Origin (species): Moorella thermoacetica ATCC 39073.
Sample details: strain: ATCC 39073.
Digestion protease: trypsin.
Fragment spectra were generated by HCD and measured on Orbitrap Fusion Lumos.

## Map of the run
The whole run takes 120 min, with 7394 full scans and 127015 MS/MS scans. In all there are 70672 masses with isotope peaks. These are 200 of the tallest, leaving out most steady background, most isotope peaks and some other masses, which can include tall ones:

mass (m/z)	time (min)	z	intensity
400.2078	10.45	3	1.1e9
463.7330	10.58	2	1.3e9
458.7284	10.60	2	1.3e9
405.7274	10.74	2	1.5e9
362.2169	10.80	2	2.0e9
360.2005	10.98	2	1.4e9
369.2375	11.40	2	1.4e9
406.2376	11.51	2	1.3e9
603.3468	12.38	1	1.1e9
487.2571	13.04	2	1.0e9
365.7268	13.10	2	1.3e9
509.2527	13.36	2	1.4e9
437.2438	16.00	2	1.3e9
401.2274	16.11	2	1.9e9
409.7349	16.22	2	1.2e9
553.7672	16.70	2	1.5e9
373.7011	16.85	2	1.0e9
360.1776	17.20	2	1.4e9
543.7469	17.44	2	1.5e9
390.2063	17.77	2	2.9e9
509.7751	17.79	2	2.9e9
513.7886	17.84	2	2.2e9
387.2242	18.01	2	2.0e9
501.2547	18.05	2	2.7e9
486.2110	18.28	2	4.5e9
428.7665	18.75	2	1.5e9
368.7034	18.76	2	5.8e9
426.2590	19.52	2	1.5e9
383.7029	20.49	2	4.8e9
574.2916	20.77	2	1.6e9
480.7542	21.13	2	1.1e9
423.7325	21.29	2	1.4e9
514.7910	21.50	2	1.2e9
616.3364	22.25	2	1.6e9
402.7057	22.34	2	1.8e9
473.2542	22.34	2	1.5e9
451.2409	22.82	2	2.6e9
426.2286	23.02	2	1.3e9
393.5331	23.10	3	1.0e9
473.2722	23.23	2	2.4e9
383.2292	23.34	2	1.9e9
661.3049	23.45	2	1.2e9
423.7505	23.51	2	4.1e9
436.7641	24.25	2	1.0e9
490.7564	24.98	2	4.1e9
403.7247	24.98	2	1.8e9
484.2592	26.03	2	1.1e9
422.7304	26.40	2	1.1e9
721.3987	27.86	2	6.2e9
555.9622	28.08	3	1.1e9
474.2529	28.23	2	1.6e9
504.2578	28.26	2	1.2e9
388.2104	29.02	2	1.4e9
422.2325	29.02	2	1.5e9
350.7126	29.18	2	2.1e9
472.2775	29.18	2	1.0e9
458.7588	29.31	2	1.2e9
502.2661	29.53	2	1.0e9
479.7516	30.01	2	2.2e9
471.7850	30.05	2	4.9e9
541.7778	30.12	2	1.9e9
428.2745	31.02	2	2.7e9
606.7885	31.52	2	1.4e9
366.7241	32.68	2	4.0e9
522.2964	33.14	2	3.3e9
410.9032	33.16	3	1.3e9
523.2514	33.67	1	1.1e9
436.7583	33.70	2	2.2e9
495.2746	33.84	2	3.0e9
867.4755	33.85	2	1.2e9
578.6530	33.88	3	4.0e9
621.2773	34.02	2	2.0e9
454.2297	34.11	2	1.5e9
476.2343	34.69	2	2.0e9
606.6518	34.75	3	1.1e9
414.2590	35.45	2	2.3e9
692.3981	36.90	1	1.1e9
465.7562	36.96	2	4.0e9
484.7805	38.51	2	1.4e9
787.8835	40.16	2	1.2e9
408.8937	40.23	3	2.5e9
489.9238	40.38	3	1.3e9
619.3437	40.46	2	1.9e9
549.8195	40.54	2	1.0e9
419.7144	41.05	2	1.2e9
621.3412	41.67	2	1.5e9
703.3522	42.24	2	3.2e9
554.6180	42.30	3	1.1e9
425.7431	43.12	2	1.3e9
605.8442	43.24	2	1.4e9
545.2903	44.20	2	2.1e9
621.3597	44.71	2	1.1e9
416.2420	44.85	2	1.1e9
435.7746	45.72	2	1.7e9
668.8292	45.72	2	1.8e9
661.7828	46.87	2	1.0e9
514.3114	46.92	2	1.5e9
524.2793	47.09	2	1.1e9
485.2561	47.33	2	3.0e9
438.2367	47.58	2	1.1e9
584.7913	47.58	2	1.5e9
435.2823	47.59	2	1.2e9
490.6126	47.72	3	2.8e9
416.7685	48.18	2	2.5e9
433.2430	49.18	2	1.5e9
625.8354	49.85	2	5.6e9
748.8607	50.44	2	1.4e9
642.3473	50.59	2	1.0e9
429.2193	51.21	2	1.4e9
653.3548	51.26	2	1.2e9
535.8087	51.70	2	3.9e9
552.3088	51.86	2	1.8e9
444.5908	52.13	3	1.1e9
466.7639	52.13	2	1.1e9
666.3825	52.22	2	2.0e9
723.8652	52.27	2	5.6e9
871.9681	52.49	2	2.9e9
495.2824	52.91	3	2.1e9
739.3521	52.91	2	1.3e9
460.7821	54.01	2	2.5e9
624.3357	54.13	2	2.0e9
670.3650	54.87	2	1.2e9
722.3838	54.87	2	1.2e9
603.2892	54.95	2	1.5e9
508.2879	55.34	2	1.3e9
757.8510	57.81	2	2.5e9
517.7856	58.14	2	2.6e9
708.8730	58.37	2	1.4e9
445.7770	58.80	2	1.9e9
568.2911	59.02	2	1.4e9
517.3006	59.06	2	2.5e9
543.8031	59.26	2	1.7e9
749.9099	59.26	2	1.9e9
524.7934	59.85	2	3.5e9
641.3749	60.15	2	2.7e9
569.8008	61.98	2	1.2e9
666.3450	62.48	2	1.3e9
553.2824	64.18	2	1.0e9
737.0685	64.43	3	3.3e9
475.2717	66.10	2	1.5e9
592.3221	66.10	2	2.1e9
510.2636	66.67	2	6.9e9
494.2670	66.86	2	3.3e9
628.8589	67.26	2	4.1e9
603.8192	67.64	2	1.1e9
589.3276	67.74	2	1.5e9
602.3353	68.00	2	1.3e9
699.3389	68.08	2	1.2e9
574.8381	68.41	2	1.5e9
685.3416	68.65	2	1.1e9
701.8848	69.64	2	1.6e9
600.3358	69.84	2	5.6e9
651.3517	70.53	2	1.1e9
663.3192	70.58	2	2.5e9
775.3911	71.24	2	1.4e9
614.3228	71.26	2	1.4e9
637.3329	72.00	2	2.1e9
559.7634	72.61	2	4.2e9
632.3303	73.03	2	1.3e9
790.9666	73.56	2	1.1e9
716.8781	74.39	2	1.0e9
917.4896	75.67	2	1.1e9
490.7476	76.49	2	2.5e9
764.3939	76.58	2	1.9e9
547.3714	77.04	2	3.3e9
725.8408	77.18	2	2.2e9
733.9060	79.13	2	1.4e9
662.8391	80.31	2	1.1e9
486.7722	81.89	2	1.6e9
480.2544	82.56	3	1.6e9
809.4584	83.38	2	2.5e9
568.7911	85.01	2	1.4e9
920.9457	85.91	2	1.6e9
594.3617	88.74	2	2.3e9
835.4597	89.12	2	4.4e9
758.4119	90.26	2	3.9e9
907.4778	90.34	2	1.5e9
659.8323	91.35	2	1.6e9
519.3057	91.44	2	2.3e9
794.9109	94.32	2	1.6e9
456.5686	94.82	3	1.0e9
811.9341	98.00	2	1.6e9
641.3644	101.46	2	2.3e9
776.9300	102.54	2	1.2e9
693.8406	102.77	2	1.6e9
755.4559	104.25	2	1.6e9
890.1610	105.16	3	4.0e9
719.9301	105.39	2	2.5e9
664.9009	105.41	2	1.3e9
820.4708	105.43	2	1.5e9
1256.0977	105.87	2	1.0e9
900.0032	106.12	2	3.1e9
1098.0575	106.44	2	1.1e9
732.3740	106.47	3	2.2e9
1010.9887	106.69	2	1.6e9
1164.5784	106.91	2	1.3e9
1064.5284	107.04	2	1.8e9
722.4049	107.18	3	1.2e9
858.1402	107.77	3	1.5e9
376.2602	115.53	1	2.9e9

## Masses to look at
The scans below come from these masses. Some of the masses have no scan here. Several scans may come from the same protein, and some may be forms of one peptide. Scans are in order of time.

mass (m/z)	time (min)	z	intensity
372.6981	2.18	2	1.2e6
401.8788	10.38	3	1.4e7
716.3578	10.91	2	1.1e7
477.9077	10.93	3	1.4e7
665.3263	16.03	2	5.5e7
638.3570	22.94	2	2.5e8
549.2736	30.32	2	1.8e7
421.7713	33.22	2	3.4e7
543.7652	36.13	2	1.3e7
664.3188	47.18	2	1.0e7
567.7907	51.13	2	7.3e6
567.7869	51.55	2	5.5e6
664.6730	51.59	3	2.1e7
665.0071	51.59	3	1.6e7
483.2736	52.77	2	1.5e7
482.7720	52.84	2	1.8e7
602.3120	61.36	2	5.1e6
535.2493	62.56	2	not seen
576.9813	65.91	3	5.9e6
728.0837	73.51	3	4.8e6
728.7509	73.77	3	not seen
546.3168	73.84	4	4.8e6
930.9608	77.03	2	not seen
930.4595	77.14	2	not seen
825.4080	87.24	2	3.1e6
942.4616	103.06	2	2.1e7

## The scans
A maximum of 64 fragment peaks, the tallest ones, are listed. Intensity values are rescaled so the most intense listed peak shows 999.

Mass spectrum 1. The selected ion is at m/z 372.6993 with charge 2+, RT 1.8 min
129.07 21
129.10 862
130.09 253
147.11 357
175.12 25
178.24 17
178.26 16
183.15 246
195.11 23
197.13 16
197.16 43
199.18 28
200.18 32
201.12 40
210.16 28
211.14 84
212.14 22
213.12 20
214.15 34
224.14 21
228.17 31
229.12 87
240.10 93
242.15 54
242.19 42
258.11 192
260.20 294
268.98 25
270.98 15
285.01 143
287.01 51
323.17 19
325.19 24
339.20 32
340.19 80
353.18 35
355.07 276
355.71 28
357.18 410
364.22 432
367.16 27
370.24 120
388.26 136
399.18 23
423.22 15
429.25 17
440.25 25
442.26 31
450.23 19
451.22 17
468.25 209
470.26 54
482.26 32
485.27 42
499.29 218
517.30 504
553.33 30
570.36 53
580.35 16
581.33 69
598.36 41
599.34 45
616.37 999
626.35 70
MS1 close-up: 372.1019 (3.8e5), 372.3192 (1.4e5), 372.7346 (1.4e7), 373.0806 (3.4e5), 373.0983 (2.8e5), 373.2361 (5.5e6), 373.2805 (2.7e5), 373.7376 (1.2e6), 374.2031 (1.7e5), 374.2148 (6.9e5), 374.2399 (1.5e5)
Top candidate: EVSPQGK
Confidence: 85%
From: Fumarase alpha subunit (Moth_2283, Q2RG69)
Peak labels: 147.11 = y1; 429.25 = y4; 229.12 = b2; 129.10 = y1-H2O; 130.09 = y1-NH3; 201.12 = a2

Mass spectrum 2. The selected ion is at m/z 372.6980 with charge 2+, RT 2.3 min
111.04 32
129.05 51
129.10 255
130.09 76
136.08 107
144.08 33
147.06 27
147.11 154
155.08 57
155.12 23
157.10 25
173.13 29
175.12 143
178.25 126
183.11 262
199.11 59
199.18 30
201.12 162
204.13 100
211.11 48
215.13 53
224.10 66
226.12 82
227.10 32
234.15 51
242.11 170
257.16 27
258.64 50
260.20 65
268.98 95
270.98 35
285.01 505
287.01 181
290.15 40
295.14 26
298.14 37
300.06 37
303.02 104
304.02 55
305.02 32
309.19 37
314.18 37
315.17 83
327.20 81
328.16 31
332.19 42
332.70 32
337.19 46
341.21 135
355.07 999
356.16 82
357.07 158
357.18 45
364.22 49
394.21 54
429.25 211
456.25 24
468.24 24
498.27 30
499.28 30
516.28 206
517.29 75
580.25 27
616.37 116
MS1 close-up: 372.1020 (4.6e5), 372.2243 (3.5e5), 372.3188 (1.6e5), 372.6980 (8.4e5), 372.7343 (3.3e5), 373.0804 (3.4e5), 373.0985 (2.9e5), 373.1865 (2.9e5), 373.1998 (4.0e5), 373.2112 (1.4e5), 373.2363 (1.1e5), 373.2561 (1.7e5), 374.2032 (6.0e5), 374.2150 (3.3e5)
Top candidate: EVSPQGK
Confidence: 99%
From: Fumarase alpha subunit (Moth_2283, Q2RG69)
Peak labels: 147.11 = y1; 204.13 = y2; 332.19 = y3; 429.25 = y4; 215.13 = y4++; 516.28 = y5; 258.64 = y5++; 129.10 = y1-H2O; 130.09 = y1-NH3; 314.18 = y3-H2O; 315.17 = y3-NH3; 498.27 = y5-H2O; 211.11 = b2-H2O; 298.14 = b3-H2O; 201.12 = a2

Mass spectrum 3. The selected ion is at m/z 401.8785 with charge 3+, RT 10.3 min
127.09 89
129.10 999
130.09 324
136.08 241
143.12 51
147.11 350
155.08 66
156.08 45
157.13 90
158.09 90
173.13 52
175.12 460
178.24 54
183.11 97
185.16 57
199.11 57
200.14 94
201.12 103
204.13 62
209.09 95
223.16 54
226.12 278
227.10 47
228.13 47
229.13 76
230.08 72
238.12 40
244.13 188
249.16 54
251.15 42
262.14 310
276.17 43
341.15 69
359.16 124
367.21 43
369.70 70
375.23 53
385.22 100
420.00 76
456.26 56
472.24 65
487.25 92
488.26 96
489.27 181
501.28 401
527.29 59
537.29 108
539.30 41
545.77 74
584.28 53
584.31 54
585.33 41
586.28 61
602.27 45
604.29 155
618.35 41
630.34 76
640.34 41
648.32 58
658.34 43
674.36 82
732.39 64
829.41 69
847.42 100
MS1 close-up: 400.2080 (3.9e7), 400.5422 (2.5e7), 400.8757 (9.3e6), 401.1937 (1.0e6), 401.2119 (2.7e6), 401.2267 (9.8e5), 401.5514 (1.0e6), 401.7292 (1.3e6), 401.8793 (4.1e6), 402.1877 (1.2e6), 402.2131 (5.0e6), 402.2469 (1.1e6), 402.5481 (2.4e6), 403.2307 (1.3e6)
Top candidate: LDKDKDNIDK
Confidence: 99%
From: Uncharacterized protein (Moth_0317, Q2RLN8)
Peak labels: 147.11 = y1; 262.14 = y2; 375.23 = y3; 489.27 = y4; 604.29 = y5; 732.39 = y6; 847.42 = y7; 488.26 = y8++; 545.77 = y9++; 472.24 = b4; 829.41 = b7; 129.10 = y1-H2O; 130.09 = y1-NH3; 244.13 = y2-H2O; 586.28 = y5-H2O; 201.12 = a2; 359.16 = int(DKD); 487.25 = int(DKDK)

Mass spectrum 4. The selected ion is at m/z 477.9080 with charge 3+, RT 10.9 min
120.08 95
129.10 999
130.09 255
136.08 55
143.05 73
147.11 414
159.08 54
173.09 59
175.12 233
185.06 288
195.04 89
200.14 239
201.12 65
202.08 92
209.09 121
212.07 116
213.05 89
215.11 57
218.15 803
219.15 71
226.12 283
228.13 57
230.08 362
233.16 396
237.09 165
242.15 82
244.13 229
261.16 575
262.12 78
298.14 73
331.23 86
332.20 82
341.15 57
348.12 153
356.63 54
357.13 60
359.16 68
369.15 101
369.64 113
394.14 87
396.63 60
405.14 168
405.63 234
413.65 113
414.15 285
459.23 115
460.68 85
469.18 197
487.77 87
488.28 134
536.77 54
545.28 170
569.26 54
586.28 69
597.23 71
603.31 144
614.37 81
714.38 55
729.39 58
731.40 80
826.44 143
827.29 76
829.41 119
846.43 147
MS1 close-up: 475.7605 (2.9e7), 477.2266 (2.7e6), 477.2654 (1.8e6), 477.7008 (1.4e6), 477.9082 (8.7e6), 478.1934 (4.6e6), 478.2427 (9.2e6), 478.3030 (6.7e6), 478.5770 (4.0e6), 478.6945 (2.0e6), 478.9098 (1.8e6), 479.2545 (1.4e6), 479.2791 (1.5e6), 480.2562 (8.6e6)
Top candidate: DNIDKDKDNINK
Confidence: 99%
From: Uncharacterized protein (Moth_0317, Q2RLN8)
Peak labels: 147.11 = y1; 261.16 = y2; 603.31 = y5; 731.40 = y6; 846.43 = y7; 487.77 = y8++; 545.28 = y9++; 230.08 = b2; 586.28 = b5; 829.41 = b7; 129.10 = y1-H2O; 130.09 = y1-NH3; 244.13 = y2-NH3; 714.38 = y6-NH3; 536.77 = y9-NH3++; 212.07 = b2-H2O; 213.05 = b2-NH3; 569.26 = b5-NH3; 202.08 = a2

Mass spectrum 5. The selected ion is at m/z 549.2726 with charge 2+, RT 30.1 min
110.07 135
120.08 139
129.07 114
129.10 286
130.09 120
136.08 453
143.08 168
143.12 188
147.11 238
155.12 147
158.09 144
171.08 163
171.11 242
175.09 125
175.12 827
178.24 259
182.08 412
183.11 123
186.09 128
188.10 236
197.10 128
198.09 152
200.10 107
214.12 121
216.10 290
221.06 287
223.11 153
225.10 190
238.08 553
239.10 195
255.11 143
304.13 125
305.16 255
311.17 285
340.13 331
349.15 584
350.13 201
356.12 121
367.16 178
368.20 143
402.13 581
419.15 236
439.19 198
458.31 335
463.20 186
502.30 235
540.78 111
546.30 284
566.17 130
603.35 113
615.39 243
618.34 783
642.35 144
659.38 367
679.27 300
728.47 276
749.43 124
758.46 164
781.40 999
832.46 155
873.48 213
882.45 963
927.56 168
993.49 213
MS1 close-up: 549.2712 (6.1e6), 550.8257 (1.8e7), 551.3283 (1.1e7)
Top candidate: NTTYC[Carbamidomethyl]AIVR
Confidence: 99%
From: Uncharacterized protein (Moth_0317, Q2RLN8)
Peak labels: 175.12 = y1; 458.31 = y4; 618.34 = y5; 781.40 = y6; 882.45 = y7; 216.10 = b2; 158.09 = y1-NH3; 198.09 = b2-H2O; 188.10 = a2; 136.08 = immonium Y

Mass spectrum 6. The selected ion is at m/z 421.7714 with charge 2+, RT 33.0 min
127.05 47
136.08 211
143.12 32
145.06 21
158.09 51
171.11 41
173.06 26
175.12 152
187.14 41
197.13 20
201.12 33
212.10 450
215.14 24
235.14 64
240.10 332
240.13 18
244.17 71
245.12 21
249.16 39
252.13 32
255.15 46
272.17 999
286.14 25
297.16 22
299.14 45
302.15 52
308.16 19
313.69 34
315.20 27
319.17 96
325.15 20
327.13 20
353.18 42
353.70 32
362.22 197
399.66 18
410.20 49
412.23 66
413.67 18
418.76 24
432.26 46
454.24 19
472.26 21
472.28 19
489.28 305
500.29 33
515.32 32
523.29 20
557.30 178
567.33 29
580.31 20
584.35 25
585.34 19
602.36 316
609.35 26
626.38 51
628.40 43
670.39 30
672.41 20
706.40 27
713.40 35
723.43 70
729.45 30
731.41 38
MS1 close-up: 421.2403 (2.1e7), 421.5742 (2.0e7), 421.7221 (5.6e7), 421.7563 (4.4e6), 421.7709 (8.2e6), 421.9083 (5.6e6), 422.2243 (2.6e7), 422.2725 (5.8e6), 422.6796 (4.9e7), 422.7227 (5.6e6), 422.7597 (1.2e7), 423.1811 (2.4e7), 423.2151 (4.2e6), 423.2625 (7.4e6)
Top candidate: LTITVAPK
Confidence: 90%
From: Fumarase alpha subunit (Moth_2283, Q2RG69)
Peak labels: 244.17 = y2; 315.20 = y3; 515.32 = y5; 628.40 = y6; 729.45 = y7; 215.14 = b2; 249.16 = y5-H2O++; 197.13 = b2-H2O; 187.14 = a2
Likely co-fragmented peptide: GDLGLDPR (2+), giving 173.06 = b2; 175.12 = y1; 272.17 = y2; 286.14 = b3; 500.29 = y4; 557.30 = y5; 670.39 = y6

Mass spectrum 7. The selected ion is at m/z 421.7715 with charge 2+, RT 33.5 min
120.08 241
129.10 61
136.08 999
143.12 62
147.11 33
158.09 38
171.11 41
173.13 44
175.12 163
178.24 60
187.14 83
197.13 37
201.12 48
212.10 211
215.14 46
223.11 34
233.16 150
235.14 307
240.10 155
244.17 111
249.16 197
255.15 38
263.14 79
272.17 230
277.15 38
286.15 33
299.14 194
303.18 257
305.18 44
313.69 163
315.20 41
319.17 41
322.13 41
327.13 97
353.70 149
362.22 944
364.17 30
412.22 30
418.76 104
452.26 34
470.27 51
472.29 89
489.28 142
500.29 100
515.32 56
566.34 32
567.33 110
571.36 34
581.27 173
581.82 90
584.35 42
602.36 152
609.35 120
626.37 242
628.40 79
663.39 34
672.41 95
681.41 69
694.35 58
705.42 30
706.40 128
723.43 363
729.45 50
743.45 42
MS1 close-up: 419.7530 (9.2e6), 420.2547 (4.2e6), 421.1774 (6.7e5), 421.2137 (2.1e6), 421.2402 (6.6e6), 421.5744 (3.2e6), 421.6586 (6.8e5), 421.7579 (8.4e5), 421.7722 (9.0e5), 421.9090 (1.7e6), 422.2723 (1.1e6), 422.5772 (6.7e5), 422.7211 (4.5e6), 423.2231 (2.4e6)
Same precursor as scan 6 and at about the same time. Shared peaks include scan 6's b2, y2, y3, y5, y6 and y7.
Top candidate: LTITVAPK
Confidence: 90%
From: Fumarase alpha subunit (Moth_2283, Q2RG69)
Peak labels: 147.11 = y1; 244.17 = y2; 315.20 = y3; 515.32 = y5; 628.40 = y6; 729.45 = y7; 215.14 = b2; 129.10 = y1-H2O; 249.16 = y5-H2O++; 197.13 = b2-H2O; 187.14 = a2
Likely co-fragmented peptide: VATVSLPR (2+), giving 171.11 = b2; 175.12 = y1; 272.17 = y2; 472.29 = y4; 571.36 = y5; 672.41 = y6; 743.45 = y7

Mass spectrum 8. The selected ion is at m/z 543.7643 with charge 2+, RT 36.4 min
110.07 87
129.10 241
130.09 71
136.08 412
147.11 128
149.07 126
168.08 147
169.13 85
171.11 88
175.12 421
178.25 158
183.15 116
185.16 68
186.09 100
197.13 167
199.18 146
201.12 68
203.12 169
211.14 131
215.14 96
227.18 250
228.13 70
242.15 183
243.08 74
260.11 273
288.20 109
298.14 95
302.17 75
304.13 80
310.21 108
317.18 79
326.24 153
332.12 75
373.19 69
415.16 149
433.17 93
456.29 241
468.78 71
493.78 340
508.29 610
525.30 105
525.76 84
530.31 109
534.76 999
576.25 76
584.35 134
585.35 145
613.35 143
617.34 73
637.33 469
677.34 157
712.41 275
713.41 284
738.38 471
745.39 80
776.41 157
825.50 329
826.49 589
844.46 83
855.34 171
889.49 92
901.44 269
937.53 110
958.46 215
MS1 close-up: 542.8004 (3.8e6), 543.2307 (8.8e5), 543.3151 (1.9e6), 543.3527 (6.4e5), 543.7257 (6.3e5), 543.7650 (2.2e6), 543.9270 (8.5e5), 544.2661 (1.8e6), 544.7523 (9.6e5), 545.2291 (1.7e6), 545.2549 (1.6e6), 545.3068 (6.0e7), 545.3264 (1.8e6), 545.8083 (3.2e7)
Top candidate: QGYTEGYLR
Confidence: 99%
From: Fumarase alpha subunit (Moth_2283, Q2RG69)
Peak labels: 175.12 = y1; 288.20 = y2; 508.29 = y4; 637.33 = y5; 738.38 = y6; 901.44 = y7; 958.46 = y8; 186.09 = b2; 168.08 = b2-H2O; 332.12 = b3-NH3; 433.17 = b4-NH3; 534.76 = p-H2O++; 136.08 = immonium Y

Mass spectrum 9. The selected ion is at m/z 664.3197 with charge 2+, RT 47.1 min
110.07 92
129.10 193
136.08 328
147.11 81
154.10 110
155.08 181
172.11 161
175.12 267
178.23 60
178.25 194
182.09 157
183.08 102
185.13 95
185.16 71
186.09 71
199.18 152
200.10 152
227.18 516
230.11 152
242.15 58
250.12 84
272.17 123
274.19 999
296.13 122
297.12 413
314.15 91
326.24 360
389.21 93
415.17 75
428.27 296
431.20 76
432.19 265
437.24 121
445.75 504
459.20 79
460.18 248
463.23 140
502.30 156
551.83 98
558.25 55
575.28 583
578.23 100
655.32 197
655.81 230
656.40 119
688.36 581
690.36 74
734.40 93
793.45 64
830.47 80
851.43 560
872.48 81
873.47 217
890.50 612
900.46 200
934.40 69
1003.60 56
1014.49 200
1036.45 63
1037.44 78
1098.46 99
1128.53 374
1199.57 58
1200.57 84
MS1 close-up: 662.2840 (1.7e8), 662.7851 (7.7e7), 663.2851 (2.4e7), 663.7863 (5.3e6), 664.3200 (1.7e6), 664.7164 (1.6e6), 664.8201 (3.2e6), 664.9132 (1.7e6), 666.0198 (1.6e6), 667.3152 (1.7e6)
Top candidate: QANYYLGEDVR
Confidence: 99%
From: Fumarase alpha subunit (Moth_2283, Q2RG69)
Peak labels: 175.12 = y1; 274.19 = y2; 389.21 = y3; 575.28 = y5; 688.36 = y6; 851.43 = y7; 1014.49 = y8; 1128.53 = y9; 1199.57 = y10; 200.10 = b2; 314.15 = b3; 558.25 = y5-NH3; 182.09 = b2-H2O; 183.08 = b2-NH3; 296.13 = b3-H2O; 297.12 = b3-NH3; 459.20 = b4-H2O; 460.18 = b4-NH3; 1036.45 = b9-H2O; 172.11 = a2; 655.32 = p-H2O++; 655.81 = p-NH3++; 186.09 = int(AN); 136.08 = immonium Y; 1200.57 = y10 isotope

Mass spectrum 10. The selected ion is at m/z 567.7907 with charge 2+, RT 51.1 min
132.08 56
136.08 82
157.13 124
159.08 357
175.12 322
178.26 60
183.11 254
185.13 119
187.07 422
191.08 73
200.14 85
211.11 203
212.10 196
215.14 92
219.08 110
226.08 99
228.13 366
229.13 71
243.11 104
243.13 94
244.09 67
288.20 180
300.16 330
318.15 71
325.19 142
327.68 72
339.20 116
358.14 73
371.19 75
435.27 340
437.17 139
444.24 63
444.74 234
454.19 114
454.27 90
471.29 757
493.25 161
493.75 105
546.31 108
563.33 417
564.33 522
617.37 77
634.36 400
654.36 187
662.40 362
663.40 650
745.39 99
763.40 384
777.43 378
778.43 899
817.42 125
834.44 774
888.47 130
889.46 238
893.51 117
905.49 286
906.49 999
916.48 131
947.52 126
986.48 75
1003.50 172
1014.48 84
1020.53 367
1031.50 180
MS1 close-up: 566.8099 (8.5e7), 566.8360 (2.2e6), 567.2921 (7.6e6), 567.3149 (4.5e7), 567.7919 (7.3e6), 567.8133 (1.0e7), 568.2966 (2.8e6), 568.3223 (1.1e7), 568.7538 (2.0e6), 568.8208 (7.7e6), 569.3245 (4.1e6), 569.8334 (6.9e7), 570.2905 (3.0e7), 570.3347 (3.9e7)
Top candidate: SMVYPPLDGR
Confidence: 35%
From: Fumarase alpha subunit (Moth_2283, Q2RG69), if the peptide is right
Peak labels: 175.12 = y1; 654.36 = y6; 327.68 = y6++; 817.42 = y7; 219.08 = b2; 318.15 = b3; 191.08 = a2; 136.08 = immonium Y

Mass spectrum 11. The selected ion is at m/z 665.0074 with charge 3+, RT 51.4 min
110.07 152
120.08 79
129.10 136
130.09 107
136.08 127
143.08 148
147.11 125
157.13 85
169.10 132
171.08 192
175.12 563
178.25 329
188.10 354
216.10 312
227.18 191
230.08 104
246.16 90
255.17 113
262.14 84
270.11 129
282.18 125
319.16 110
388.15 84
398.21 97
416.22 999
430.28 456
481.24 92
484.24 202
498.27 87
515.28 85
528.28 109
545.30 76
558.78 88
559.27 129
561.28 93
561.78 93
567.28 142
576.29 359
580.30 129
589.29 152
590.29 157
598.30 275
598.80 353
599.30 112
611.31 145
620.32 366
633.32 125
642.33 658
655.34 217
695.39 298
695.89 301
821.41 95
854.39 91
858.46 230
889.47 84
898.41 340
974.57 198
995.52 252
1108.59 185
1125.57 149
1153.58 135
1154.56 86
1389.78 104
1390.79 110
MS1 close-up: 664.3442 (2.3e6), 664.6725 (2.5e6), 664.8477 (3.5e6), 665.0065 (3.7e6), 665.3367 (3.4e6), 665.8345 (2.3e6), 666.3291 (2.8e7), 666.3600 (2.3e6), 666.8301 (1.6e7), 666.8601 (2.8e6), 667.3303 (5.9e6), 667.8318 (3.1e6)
Top candidate: NTGDNTPAIIHTEIVPGDK via the M+1 peak
Confidence: 98%
From: Fumarase alpha subunit (Moth_2283, Q2RG69)
Peak labels: 147.11 = y1; 262.14 = y2; 319.16 = y3; 416.22 = y4; 515.28 = y5; 858.46 = y8; 995.52 = y9; 498.27 = y9++; 1389.78 = y13; 695.39 = y13++; 216.10 = b2; 388.15 = b4; 129.10 = y1-H2O; 130.09 = y1-NH3; 398.21 = y4-H2O; 558.78 = b11-H2O++; 559.27 = b11-NH3++; 188.10 = a2; 270.11 = int(PGD); 282.18 = int(PAI); 481.24 = int(IHTE); 110.07 = immonium H; 695.89 = y13++ isotope; 1390.79 = y13 isotope

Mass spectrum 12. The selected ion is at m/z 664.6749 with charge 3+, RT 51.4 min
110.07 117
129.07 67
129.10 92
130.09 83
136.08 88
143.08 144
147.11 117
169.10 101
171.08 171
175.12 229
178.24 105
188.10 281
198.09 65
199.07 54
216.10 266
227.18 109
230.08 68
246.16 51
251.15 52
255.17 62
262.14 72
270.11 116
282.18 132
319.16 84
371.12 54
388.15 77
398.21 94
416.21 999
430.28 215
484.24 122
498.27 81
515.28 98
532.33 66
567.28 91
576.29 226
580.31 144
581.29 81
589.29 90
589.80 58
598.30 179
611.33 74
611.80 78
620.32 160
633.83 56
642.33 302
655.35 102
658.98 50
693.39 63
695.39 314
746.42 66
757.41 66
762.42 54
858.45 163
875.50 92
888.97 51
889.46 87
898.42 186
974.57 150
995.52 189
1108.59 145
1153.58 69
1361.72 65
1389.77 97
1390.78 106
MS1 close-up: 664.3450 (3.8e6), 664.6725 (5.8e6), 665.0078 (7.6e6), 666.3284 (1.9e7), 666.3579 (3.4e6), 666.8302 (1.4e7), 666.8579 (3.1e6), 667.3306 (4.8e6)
Top candidate: NTGDNTPAIIHTEIVPGDK
Confidence: 99%
From: Fumarase alpha subunit (Moth_2283, Q2RG69)
Peak labels: 147.11 = y1; 262.14 = y2; 319.16 = y3; 416.21 = y4; 515.28 = y5; 757.41 = y7; 858.45 = y8; 995.52 = y9; 498.27 = y9++; 1108.59 = y10; 1389.77 = y13; 695.39 = y13++; 888.97 = y17++; 216.10 = b2; 388.15 = b4; 129.10 = y1-H2O; 130.09 = y1-NH3; 398.21 = y4-H2O; 611.33 = y6-NH3; 198.09 = b2-H2O; 199.07 = b2-NH3; 371.12 = b4-NH3; 188.10 = a2; 169.10 = int(PA); 227.18 = int(II); 230.08 = int(DN); 251.15 = int(IH); 270.11 = int(PGD); 282.18 = int(PAI); 532.33 = int(PAIIH); 110.07 = immonium H; 1390.78 = y13 isotope

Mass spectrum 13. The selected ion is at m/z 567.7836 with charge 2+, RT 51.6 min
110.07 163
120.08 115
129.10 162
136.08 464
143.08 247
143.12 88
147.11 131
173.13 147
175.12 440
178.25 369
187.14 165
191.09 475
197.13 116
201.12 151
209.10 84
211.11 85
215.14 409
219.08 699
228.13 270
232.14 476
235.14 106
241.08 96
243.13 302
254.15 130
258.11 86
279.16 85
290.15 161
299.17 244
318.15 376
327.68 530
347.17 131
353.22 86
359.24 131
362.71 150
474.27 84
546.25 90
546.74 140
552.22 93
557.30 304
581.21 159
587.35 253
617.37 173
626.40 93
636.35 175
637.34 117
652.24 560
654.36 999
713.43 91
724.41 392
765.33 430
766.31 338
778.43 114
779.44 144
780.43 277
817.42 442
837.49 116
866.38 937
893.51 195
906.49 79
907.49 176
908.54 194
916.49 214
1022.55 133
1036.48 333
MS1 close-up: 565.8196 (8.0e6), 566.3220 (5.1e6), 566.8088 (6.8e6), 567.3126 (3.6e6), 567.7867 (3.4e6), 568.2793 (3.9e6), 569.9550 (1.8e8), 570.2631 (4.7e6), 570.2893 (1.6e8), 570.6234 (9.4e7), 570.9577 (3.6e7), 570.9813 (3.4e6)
Top candidate: SMVYPPLDGR
Confidence: 99%
From: Fumarase alpha subunit (Moth_2283, Q2RG69)
Peak labels: 175.12 = y1; 232.14 = y2; 347.17 = y3; 557.30 = y5; 279.16 = y5++; 654.36 = y6; 327.68 = y6++; 817.42 = y7; 916.49 = y8; 219.08 = b2; 318.15 = b3; 636.35 = y6-H2O; 191.09 = a2; 136.08 = immonium Y

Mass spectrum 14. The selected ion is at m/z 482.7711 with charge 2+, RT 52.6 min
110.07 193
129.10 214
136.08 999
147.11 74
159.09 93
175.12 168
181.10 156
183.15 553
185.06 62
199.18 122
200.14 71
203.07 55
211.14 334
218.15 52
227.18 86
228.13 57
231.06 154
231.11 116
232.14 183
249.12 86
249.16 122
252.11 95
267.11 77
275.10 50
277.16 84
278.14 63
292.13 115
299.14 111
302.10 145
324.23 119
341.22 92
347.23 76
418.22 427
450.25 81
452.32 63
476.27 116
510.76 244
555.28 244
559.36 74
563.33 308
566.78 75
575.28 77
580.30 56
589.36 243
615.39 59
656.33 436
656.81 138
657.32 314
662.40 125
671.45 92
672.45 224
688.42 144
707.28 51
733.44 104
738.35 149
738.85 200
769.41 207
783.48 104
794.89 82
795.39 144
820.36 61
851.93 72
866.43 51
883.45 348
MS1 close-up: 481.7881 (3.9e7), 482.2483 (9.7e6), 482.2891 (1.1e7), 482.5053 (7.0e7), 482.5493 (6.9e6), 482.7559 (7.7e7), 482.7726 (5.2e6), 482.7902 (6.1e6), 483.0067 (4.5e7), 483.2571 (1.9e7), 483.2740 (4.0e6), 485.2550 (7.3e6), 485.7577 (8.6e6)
Top candidate: EFVLETVK
Confidence: 90%
From: Fumarase alpha subunit (Moth_2283, Q2RG69)
Peak labels: 147.11 = y1; 347.23 = y3; 476.27 = y4; 589.36 = y5; 688.42 = y6; 129.10 = y1-H2O; 249.12 = a2
Likely co-fragmented peptide: KPLLYYEHNITHWGR (4+), giving 175.12 = y1; 232.14 = y2; 418.22 = y3; 452.32 = b4; 555.28 = y4; 615.39 = b5; 656.33 = y5; 769.41 = y6; 883.45 = y7

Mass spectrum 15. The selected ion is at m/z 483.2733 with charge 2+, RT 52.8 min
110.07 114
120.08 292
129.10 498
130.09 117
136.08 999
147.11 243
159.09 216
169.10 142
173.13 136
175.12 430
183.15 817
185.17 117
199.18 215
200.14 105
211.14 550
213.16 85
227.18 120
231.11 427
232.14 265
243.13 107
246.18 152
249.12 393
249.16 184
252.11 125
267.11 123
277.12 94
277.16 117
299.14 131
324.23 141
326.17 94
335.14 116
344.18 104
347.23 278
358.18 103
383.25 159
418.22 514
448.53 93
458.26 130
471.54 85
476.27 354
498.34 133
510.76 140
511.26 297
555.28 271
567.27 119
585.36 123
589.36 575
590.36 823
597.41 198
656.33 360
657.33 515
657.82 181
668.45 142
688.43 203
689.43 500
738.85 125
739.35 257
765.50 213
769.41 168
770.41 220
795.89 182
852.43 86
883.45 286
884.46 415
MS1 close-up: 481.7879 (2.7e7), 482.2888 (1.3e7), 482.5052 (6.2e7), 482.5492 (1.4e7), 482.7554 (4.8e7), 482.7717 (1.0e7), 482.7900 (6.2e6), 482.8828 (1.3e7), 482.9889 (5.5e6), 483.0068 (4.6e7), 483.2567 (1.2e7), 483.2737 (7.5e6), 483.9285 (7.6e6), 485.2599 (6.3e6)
Top candidate: EFVLETVK via the M+1 peak
Confidence: 99%
From: Fumarase alpha subunit (Moth_2283, Q2RG69)
Peak labels: 147.11 = y1; 246.18 = y2; 347.23 = y3; 476.27 = y4; 589.36 = y5; 688.43 = y6; 277.12 = b2; 129.10 = y1-H2O; 130.09 = y1-NH3; 458.26 = y4-H2O; 358.18 = b3-H2O; 249.12 = a2; 120.08 = immonium F; 590.36 = y5 isotope; 689.43 = y6 isotope

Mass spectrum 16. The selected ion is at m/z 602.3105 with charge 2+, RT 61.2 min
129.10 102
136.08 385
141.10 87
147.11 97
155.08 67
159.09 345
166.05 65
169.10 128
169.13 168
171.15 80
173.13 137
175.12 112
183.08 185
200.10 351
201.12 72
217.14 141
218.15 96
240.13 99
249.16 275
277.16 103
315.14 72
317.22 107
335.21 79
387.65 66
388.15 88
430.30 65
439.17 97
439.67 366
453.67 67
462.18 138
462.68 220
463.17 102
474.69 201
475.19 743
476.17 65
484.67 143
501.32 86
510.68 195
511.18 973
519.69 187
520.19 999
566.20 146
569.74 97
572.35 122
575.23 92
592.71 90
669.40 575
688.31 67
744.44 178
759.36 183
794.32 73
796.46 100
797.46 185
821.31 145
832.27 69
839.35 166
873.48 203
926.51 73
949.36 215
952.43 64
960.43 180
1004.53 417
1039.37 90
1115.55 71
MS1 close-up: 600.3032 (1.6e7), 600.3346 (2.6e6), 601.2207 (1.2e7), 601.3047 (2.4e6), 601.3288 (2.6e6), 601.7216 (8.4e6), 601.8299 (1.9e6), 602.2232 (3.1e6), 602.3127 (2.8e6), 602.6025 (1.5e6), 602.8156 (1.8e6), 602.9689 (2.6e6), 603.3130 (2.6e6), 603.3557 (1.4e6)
Top candidate: AQMEWQIVAK
Confidence: 99%
From: Uncharacterized protein (Moth_0317, Q2RLN8)
Peak labels: 147.11 = y1; 218.15 = y2; 317.22 = y3; 430.30 = y4; 744.44 = y6; 873.48 = y7; 1004.53 = y8; 200.10 = b2; 129.10 = y1-H2O; 201.12 = y2-NH3; 1115.55 = y9-NH3; 183.08 = b2-NH3; 159.09 = immonium W

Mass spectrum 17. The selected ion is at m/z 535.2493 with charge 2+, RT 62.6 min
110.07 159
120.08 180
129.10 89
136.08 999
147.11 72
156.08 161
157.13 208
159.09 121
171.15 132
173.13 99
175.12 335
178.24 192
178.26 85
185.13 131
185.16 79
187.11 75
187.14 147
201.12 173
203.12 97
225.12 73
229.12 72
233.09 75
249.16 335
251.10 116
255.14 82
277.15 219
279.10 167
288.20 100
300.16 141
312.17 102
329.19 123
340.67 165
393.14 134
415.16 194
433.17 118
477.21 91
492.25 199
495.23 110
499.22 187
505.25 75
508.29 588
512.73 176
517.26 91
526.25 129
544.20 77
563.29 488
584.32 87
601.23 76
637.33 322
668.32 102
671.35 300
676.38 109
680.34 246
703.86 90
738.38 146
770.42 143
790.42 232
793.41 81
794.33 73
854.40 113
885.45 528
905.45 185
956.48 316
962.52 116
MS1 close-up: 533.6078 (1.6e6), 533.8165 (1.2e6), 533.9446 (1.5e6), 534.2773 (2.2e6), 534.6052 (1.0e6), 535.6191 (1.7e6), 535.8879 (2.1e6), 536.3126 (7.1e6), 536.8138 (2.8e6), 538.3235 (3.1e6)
Against scan 8, the neutral mass is about 17.03 Da lighter. Shared peaks include that scan's y1, y2, y4, y5 and y6.
Top candidate: [Gln->pyro-Glu]-QGYTEGYLR
Confidence: 99%
From: Fumarase alpha subunit (Moth_2283, Q2RG69)
Peak labels: 175.12 = y1; 288.20 = y2; 508.29 = y4; 637.33 = y5; 738.38 = y6; 433.17 = b4; 415.16 = b4-H2O; 544.20 = b5-H2O; 601.23 = b6-H2O; 526.25 = p-H2O++; 136.08 = immonium Y

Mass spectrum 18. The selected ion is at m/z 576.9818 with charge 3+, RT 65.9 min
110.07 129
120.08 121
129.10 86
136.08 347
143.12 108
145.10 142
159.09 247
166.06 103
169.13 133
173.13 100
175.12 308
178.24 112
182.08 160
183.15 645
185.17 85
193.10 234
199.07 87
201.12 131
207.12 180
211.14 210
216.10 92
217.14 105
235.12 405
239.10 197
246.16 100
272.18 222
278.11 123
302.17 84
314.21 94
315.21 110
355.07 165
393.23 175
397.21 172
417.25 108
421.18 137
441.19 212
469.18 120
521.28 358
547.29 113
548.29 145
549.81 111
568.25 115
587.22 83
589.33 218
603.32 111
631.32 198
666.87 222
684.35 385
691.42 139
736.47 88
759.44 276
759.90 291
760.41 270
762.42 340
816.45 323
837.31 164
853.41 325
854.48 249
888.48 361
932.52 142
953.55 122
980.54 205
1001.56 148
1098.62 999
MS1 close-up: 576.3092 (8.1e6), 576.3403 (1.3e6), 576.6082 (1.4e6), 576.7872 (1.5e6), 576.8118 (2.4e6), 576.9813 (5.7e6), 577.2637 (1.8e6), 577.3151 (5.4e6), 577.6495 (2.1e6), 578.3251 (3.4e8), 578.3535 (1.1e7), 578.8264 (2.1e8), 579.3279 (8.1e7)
Top candidate: PLGEPHPLEGIATLER
Confidence: 99%
From: Fumarase alpha subunit (Moth_2283, Q2RG69)
Peak labels: 175.12 = y1; 417.25 = y3; 589.33 = y5; 759.44 = y7; 888.48 = y8; 1001.56 = y9; 1098.62 = y10; 549.81 = y10++; 666.87 = y12++; 759.90 = y14++; 816.45 = y15++; 211.14 = b2; 397.21 = b4; 631.32 = b6; 183.15 = a2; 603.32 = a6; 421.18 = int(GEPH); 110.07 = immonium H

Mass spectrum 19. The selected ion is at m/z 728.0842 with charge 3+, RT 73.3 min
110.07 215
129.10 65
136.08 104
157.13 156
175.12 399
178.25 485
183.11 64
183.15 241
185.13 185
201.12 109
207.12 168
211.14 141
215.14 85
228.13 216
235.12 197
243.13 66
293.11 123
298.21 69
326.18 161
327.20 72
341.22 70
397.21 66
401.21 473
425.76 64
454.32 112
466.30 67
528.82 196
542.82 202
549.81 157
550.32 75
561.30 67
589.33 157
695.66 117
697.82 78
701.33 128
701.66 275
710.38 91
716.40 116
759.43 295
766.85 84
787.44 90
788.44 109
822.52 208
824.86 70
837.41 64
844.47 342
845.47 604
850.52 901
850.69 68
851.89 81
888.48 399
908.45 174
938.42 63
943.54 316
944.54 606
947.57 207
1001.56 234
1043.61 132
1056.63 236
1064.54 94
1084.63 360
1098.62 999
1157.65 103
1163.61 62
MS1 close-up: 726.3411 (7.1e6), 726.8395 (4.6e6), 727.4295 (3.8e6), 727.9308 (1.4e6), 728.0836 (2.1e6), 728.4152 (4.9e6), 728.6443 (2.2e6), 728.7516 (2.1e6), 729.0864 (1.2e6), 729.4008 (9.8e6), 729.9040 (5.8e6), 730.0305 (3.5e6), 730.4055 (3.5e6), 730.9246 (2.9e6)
Relative to scan 18, this peptide measures about 453.31 Da heavier. The peaks in common include scan 18's y1, y5, y7, y8, y9, y10 and y10++. Shifted by that mass: scan 18's b4 to 850.52 (b8 here), b6 to 1084.63 (b10 here).
Top candidate: ALLRPLGEPHPLEGIATLER
Confidence: 99%
From: Fumarase alpha subunit (Moth_2283, Q2RG69)
Peak labels: 175.12 = y1; 589.33 = y5; 759.43 = y7; 888.48 = y8; 1001.56 = y9; 1098.62 = y10; 549.81 = y10++; 185.13 = b2; 298.21 = b3; 454.32 = b4; 850.52 = b8; 425.76 = b8++; 947.57 = b9; 1084.63 = b10; 542.82 = b10++; 157.13 = a2; 822.52 = a8; 1056.63 = a10; 183.15 = int(PL-CO); 207.12 = int(PH-CO); 211.14 = int(PL); 215.14 = int(TL); 235.12 = int(PH); 243.13 = int(LE); 397.21 = int(PLGE); 110.07 = immonium H
Likely co-fragmented peptide: ALLNVVGAGVTVGGAR (2+), giving 716.40 = y8; 787.44 = y9; 844.47 = y10; 943.54 = y11

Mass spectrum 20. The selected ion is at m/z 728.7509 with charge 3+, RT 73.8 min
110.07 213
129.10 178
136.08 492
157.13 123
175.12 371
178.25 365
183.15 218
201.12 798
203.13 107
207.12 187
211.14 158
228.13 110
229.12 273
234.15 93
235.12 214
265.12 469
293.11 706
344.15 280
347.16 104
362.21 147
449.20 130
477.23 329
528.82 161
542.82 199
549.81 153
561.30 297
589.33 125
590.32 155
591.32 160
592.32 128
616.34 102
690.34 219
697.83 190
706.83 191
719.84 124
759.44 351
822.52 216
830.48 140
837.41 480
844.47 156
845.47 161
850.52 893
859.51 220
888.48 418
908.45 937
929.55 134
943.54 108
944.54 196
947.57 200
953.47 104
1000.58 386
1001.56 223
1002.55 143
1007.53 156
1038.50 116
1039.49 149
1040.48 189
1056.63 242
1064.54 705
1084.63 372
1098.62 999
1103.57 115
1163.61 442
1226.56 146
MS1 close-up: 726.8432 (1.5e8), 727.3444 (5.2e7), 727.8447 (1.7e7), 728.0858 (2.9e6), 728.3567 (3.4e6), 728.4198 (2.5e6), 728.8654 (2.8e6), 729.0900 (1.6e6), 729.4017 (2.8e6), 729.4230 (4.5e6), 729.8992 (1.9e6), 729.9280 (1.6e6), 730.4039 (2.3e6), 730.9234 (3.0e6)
Top candidate: ALLRPLGEPHPLEGIATLER via the M+2 peak
Confidence: 90%
From: Fumarase alpha subunit (Moth_2283, Q2RG69)
Peak labels: 175.12 = y1; 589.33 = y5; 759.44 = y7; 888.48 = y8; 1001.56 = y9; 1098.62 = y10; 549.81 = y10++; 850.52 = b8; 947.57 = b9; 1084.63 = b10; 542.82 = b10++; 157.13 = a2; 822.52 = a8; 1056.63 = a10; 110.07 = immonium H

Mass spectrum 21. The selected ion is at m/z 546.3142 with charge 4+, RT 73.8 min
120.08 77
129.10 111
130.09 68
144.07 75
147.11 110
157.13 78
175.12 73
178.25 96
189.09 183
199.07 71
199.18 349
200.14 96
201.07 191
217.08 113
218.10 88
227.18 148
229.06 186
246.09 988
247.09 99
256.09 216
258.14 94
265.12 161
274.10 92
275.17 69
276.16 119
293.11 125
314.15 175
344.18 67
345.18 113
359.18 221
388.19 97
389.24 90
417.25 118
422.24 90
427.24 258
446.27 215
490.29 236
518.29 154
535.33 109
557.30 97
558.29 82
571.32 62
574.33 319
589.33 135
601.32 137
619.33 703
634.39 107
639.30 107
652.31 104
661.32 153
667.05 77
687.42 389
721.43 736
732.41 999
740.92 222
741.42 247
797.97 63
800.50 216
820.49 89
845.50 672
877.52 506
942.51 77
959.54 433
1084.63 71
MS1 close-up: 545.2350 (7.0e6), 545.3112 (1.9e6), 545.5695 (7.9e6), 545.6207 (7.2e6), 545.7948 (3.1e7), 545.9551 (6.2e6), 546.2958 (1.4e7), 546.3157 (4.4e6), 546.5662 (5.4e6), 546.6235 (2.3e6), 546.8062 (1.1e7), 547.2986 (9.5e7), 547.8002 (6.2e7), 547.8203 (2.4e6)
The same neutral mass as scan 19, in a different charge state and at about the same time. The peaks in common include that scan's b10, y1 and y5.
Top candidate: ALLRPLGEPHPLEGIATLER
Confidence: 90%
From: Fumarase alpha subunit (Moth_2283, Q2RG69)
Peak labels: 175.12 = y1; 417.25 = y3; 518.29 = y4; 589.33 = y5; 1084.63 = b10; 740.92 = b14++; 571.32 = y5-H2O; 157.13 = a2; 741.42 = b14++ isotope
Likely co-fragmented peptide: MNIIETLEK (2+), giving 147.11 = y1; 246.09 = b2; 276.16 = y2; 359.18 = b3; 389.24 = y3; 490.29 = y4; 619.33 = y5; 732.41 = y6; 845.50 = y7; 959.54 = y8

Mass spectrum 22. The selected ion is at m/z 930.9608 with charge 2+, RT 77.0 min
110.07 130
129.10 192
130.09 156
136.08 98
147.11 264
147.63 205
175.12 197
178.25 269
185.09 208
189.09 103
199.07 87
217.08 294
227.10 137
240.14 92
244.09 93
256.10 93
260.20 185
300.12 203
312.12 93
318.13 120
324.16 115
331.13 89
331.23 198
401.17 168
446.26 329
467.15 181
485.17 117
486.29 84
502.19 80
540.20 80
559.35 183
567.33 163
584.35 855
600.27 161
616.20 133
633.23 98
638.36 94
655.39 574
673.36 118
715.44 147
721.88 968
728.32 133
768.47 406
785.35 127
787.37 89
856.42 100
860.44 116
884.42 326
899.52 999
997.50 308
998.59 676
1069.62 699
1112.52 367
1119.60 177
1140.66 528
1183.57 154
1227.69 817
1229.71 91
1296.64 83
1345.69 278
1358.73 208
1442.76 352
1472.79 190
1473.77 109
Top candidate: GGGSENMSAAVMLAPAAGIR via the M+1 peak
Confidence: 99%
From: Fumarase alpha subunit (Moth_2283, Q2RG69)
Peak labels: 175.12 = y1; 584.35 = y6; 655.39 = y7; 768.47 = y8; 899.52 = y9; 998.59 = y10; 1069.62 = y11; 1140.66 = y12; 1227.69 = y13; 1358.73 = y14; 502.19 = b6; 633.23 = b7; 567.33 = y6-NH3; 638.36 = y7-NH3; 485.17 = b6-NH3; 616.20 = b7-NH3; 189.09 = int(SE-CO); 199.07 = int(SE-H2O); 217.08 = int(SE); 240.14 = int(APA); 244.09 = int(EN); 331.13 = int(SEN)

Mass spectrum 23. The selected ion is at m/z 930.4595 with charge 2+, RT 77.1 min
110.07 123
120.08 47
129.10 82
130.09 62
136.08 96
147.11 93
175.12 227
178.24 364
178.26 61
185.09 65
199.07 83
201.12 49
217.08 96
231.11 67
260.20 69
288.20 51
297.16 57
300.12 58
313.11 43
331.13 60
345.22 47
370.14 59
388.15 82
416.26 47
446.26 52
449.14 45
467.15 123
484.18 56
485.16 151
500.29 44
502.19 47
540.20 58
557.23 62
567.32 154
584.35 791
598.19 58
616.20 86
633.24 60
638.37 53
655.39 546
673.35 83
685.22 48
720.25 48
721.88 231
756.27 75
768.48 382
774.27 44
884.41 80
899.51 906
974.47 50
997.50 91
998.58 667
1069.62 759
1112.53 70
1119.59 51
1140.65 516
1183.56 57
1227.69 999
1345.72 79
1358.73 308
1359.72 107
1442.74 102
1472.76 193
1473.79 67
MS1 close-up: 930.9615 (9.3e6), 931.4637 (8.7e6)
Top candidate: GGGSENMSAAVMLAPAAGIR
Confidence: 99%
From: Fumarase alpha subunit (Moth_2283, Q2RG69)
Peak labels: 175.12 = y1; 288.20 = y2; 345.22 = y3; 416.26 = y4; 584.35 = y6; 655.39 = y7; 768.48 = y8; 899.51 = y9; 998.58 = y10; 1069.62 = y11; 1140.65 = y12; 1227.69 = y13; 1358.73 = y14; 1472.76 = y15; 388.15 = b5; 502.19 = b6; 633.24 = b7; 567.32 = y6-NH3; 638.37 = y7-NH3; 370.14 = b5-H2O; 484.18 = b6-H2O; 485.16 = b6-NH3; 616.20 = b7-NH3; 774.27 = b9-NH3; 199.07 = int(SE-H2O); 217.08 = int(SE); 297.16 = int(PAAG); 313.11 = int(SEN-H2O); 331.13 = int(SEN)

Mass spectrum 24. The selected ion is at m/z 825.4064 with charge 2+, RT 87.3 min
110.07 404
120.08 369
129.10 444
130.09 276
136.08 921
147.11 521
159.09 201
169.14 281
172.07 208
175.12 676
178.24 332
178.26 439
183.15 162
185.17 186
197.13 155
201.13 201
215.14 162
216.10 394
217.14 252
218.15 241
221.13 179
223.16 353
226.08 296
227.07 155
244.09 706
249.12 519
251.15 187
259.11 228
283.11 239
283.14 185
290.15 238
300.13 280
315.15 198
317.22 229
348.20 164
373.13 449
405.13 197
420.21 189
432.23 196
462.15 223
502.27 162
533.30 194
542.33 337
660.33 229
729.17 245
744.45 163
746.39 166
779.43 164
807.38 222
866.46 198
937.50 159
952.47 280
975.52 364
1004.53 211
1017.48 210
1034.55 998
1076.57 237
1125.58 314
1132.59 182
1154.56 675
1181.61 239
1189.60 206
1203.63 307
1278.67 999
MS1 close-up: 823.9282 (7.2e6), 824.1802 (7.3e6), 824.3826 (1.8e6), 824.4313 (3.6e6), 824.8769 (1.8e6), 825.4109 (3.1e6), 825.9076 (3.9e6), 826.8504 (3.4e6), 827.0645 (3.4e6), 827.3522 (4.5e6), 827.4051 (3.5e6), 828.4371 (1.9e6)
Against scan 16, the neutral mass is about 446.19 Da heavier. Shared peaks include scan 16's y1, y2, y3, y6 and y8.
Top candidate: GNQFAQMEWQIVAK
Confidence: 99%
From: Uncharacterized protein (Moth_0317, Q2RLN8)
Peak labels: 147.11 = y1; 218.15 = y2; 317.22 = y3; 744.45 = y6; 1004.53 = y8; 1132.59 = y9; 1203.63 = y10; 172.07 = b2; 300.13 = b3; 129.10 = y1-H2O; 130.09 = y1-NH3; 201.13 = y2-NH3; 283.11 = b3-NH3; 120.08 = immonium F; 159.09 = immonium W

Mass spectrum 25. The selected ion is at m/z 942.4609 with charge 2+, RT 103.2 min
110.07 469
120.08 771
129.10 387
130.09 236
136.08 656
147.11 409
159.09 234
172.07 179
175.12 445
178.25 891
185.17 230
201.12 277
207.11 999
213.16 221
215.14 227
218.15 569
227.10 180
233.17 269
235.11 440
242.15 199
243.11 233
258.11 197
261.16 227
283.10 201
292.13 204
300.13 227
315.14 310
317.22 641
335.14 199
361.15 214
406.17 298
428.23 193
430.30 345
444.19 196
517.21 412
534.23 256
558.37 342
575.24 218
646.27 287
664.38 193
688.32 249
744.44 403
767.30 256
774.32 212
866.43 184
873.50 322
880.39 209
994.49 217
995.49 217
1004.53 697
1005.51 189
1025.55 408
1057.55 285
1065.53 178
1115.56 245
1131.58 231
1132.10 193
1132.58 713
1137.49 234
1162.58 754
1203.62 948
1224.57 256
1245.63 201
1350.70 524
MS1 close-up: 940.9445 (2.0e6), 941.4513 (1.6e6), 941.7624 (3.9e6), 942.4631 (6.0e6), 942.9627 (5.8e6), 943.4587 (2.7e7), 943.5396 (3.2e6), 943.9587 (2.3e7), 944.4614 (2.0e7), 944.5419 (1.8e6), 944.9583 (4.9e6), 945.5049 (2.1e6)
Against scan 24, the neutral mass is about 234.11 Da heavier. Recurring here: scan 24's y1, y2, y3, y6, y8, y9 and y10. Shifted by that mass: that scan's b2 to 406.17 (b4 here), b3 to 534.23 (b5 here).
Top candidate: SFGNQFAQMEWQIVAK
Confidence: 99%
From: Uncharacterized protein (Moth_0317, Q2RLN8)
Peak labels: 147.11 = y1; 218.15 = y2; 317.22 = y3; 430.30 = y4; 558.37 = y5; 744.44 = y6; 873.50 = y7; 1004.53 = y8; 1132.58 = y9; 1203.62 = y10; 1350.70 = y11; 235.11 = b2; 292.13 = b3; 406.17 = b4; 534.23 = b5; 880.39 = b8; 129.10 = y1-H2O; 130.09 = y1-NH3; 201.12 = y2-NH3; 1115.56 = y9-NH3; 517.21 = b5-NH3; 207.11 = a2; 172.07 = int(GN); 185.17 = int(IV-CO); 213.16 = int(IV); 242.15 = int(QI); 243.11 = int(NQ); 300.13 = int(GNQ); 315.14 = int(WQ); 428.23 = int(WQI); 444.19 = int(EWQ); 120.08 = immonium F; 159.09 = immonium W

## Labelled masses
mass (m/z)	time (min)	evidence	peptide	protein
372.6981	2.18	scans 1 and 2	EVSPQGK	Fumarase alpha subunit (Q2RG69)
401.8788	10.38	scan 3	LDKDKDNIDK	Uncharacterized protein (Q2RLN8)
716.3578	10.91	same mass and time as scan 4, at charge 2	DNIDKDKDNINK	Uncharacterized protein (Q2RLN8)
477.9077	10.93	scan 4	DNIDKDKDNINK	Uncharacterized protein (Q2RLN8)
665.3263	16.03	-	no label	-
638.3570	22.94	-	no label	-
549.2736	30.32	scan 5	NTTYC[Carbamidomethyl]AIVR	Uncharacterized protein (Q2RLN8)
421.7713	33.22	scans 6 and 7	LTITVAPK	Fumarase alpha subunit (Q2RG69)
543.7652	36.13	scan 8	QGYTEGYLR	Fumarase alpha subunit (Q2RG69)
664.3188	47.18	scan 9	QANYYLGEDVR	Fumarase alpha subunit (Q2RG69)
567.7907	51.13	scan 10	SMVYPPLDGR (only a guess)	Fumarase alpha subunit (Q2RG69), if the peptide is right
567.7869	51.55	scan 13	SMVYPPLDGR	Fumarase alpha subunit (Q2RG69)
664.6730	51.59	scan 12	NTGDNTPAIIHTEIVPGDK	Fumarase alpha subunit (Q2RG69)
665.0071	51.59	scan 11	NTGDNTPAIIHTEIVPGDK via the M+1 peak	Fumarase alpha subunit (Q2RG69)
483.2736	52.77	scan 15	EFVLETVK via the M+1 peak	Fumarase alpha subunit (Q2RG69)
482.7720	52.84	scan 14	EFVLETVK	Fumarase alpha subunit (Q2RG69)
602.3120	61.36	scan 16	AQMEWQIVAK	Uncharacterized protein (Q2RLN8)
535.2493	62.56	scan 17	[Gln->pyro-Glu]-QGYTEGYLR	Fumarase alpha subunit (Q2RG69)
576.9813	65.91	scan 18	PLGEPHPLEGIATLER	Fumarase alpha subunit (Q2RG69)
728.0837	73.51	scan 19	ALLRPLGEPHPLEGIATLER	Fumarase alpha subunit (Q2RG69)
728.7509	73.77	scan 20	ALLRPLGEPHPLEGIATLER via the M+2 peak	Fumarase alpha subunit (Q2RG69)
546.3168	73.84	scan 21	ALLRPLGEPHPLEGIATLER	Fumarase alpha subunit (Q2RG69)
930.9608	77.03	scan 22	GGGSENMSAAVMLAPAAGIR via the M+1 peak	Fumarase alpha subunit (Q2RG69)
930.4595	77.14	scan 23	GGGSENMSAAVMLAPAAGIR	Fumarase alpha subunit (Q2RG69)
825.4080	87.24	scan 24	GNQFAQMEWQIVAK	Uncharacterized protein (Q2RLN8)
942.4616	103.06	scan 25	SFGNQFAQMEWQIVAK	Uncharacterized protein (Q2RLN8)

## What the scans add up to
- Scans 1, 2, 6, 7, 8, 9, 11, 12, 13, 14, 15, 17, 18, 19, 20, 21, 22 and 23: 10 peptides of Fumarase alpha subunit (Moth_2283, Q2RG69). These scans cover residues 20-30, 40-46, 100-108, 110-166, 170-177 and 207-226 of its 281 residues. Scan 10 may belong here too.
- Scans 3, 4, 5, 16, 24 and 25: 6 peptides of Uncharacterized protein (Moth_0317, Q2RLN8). These scans cover residues 108-149 of its 200 residues.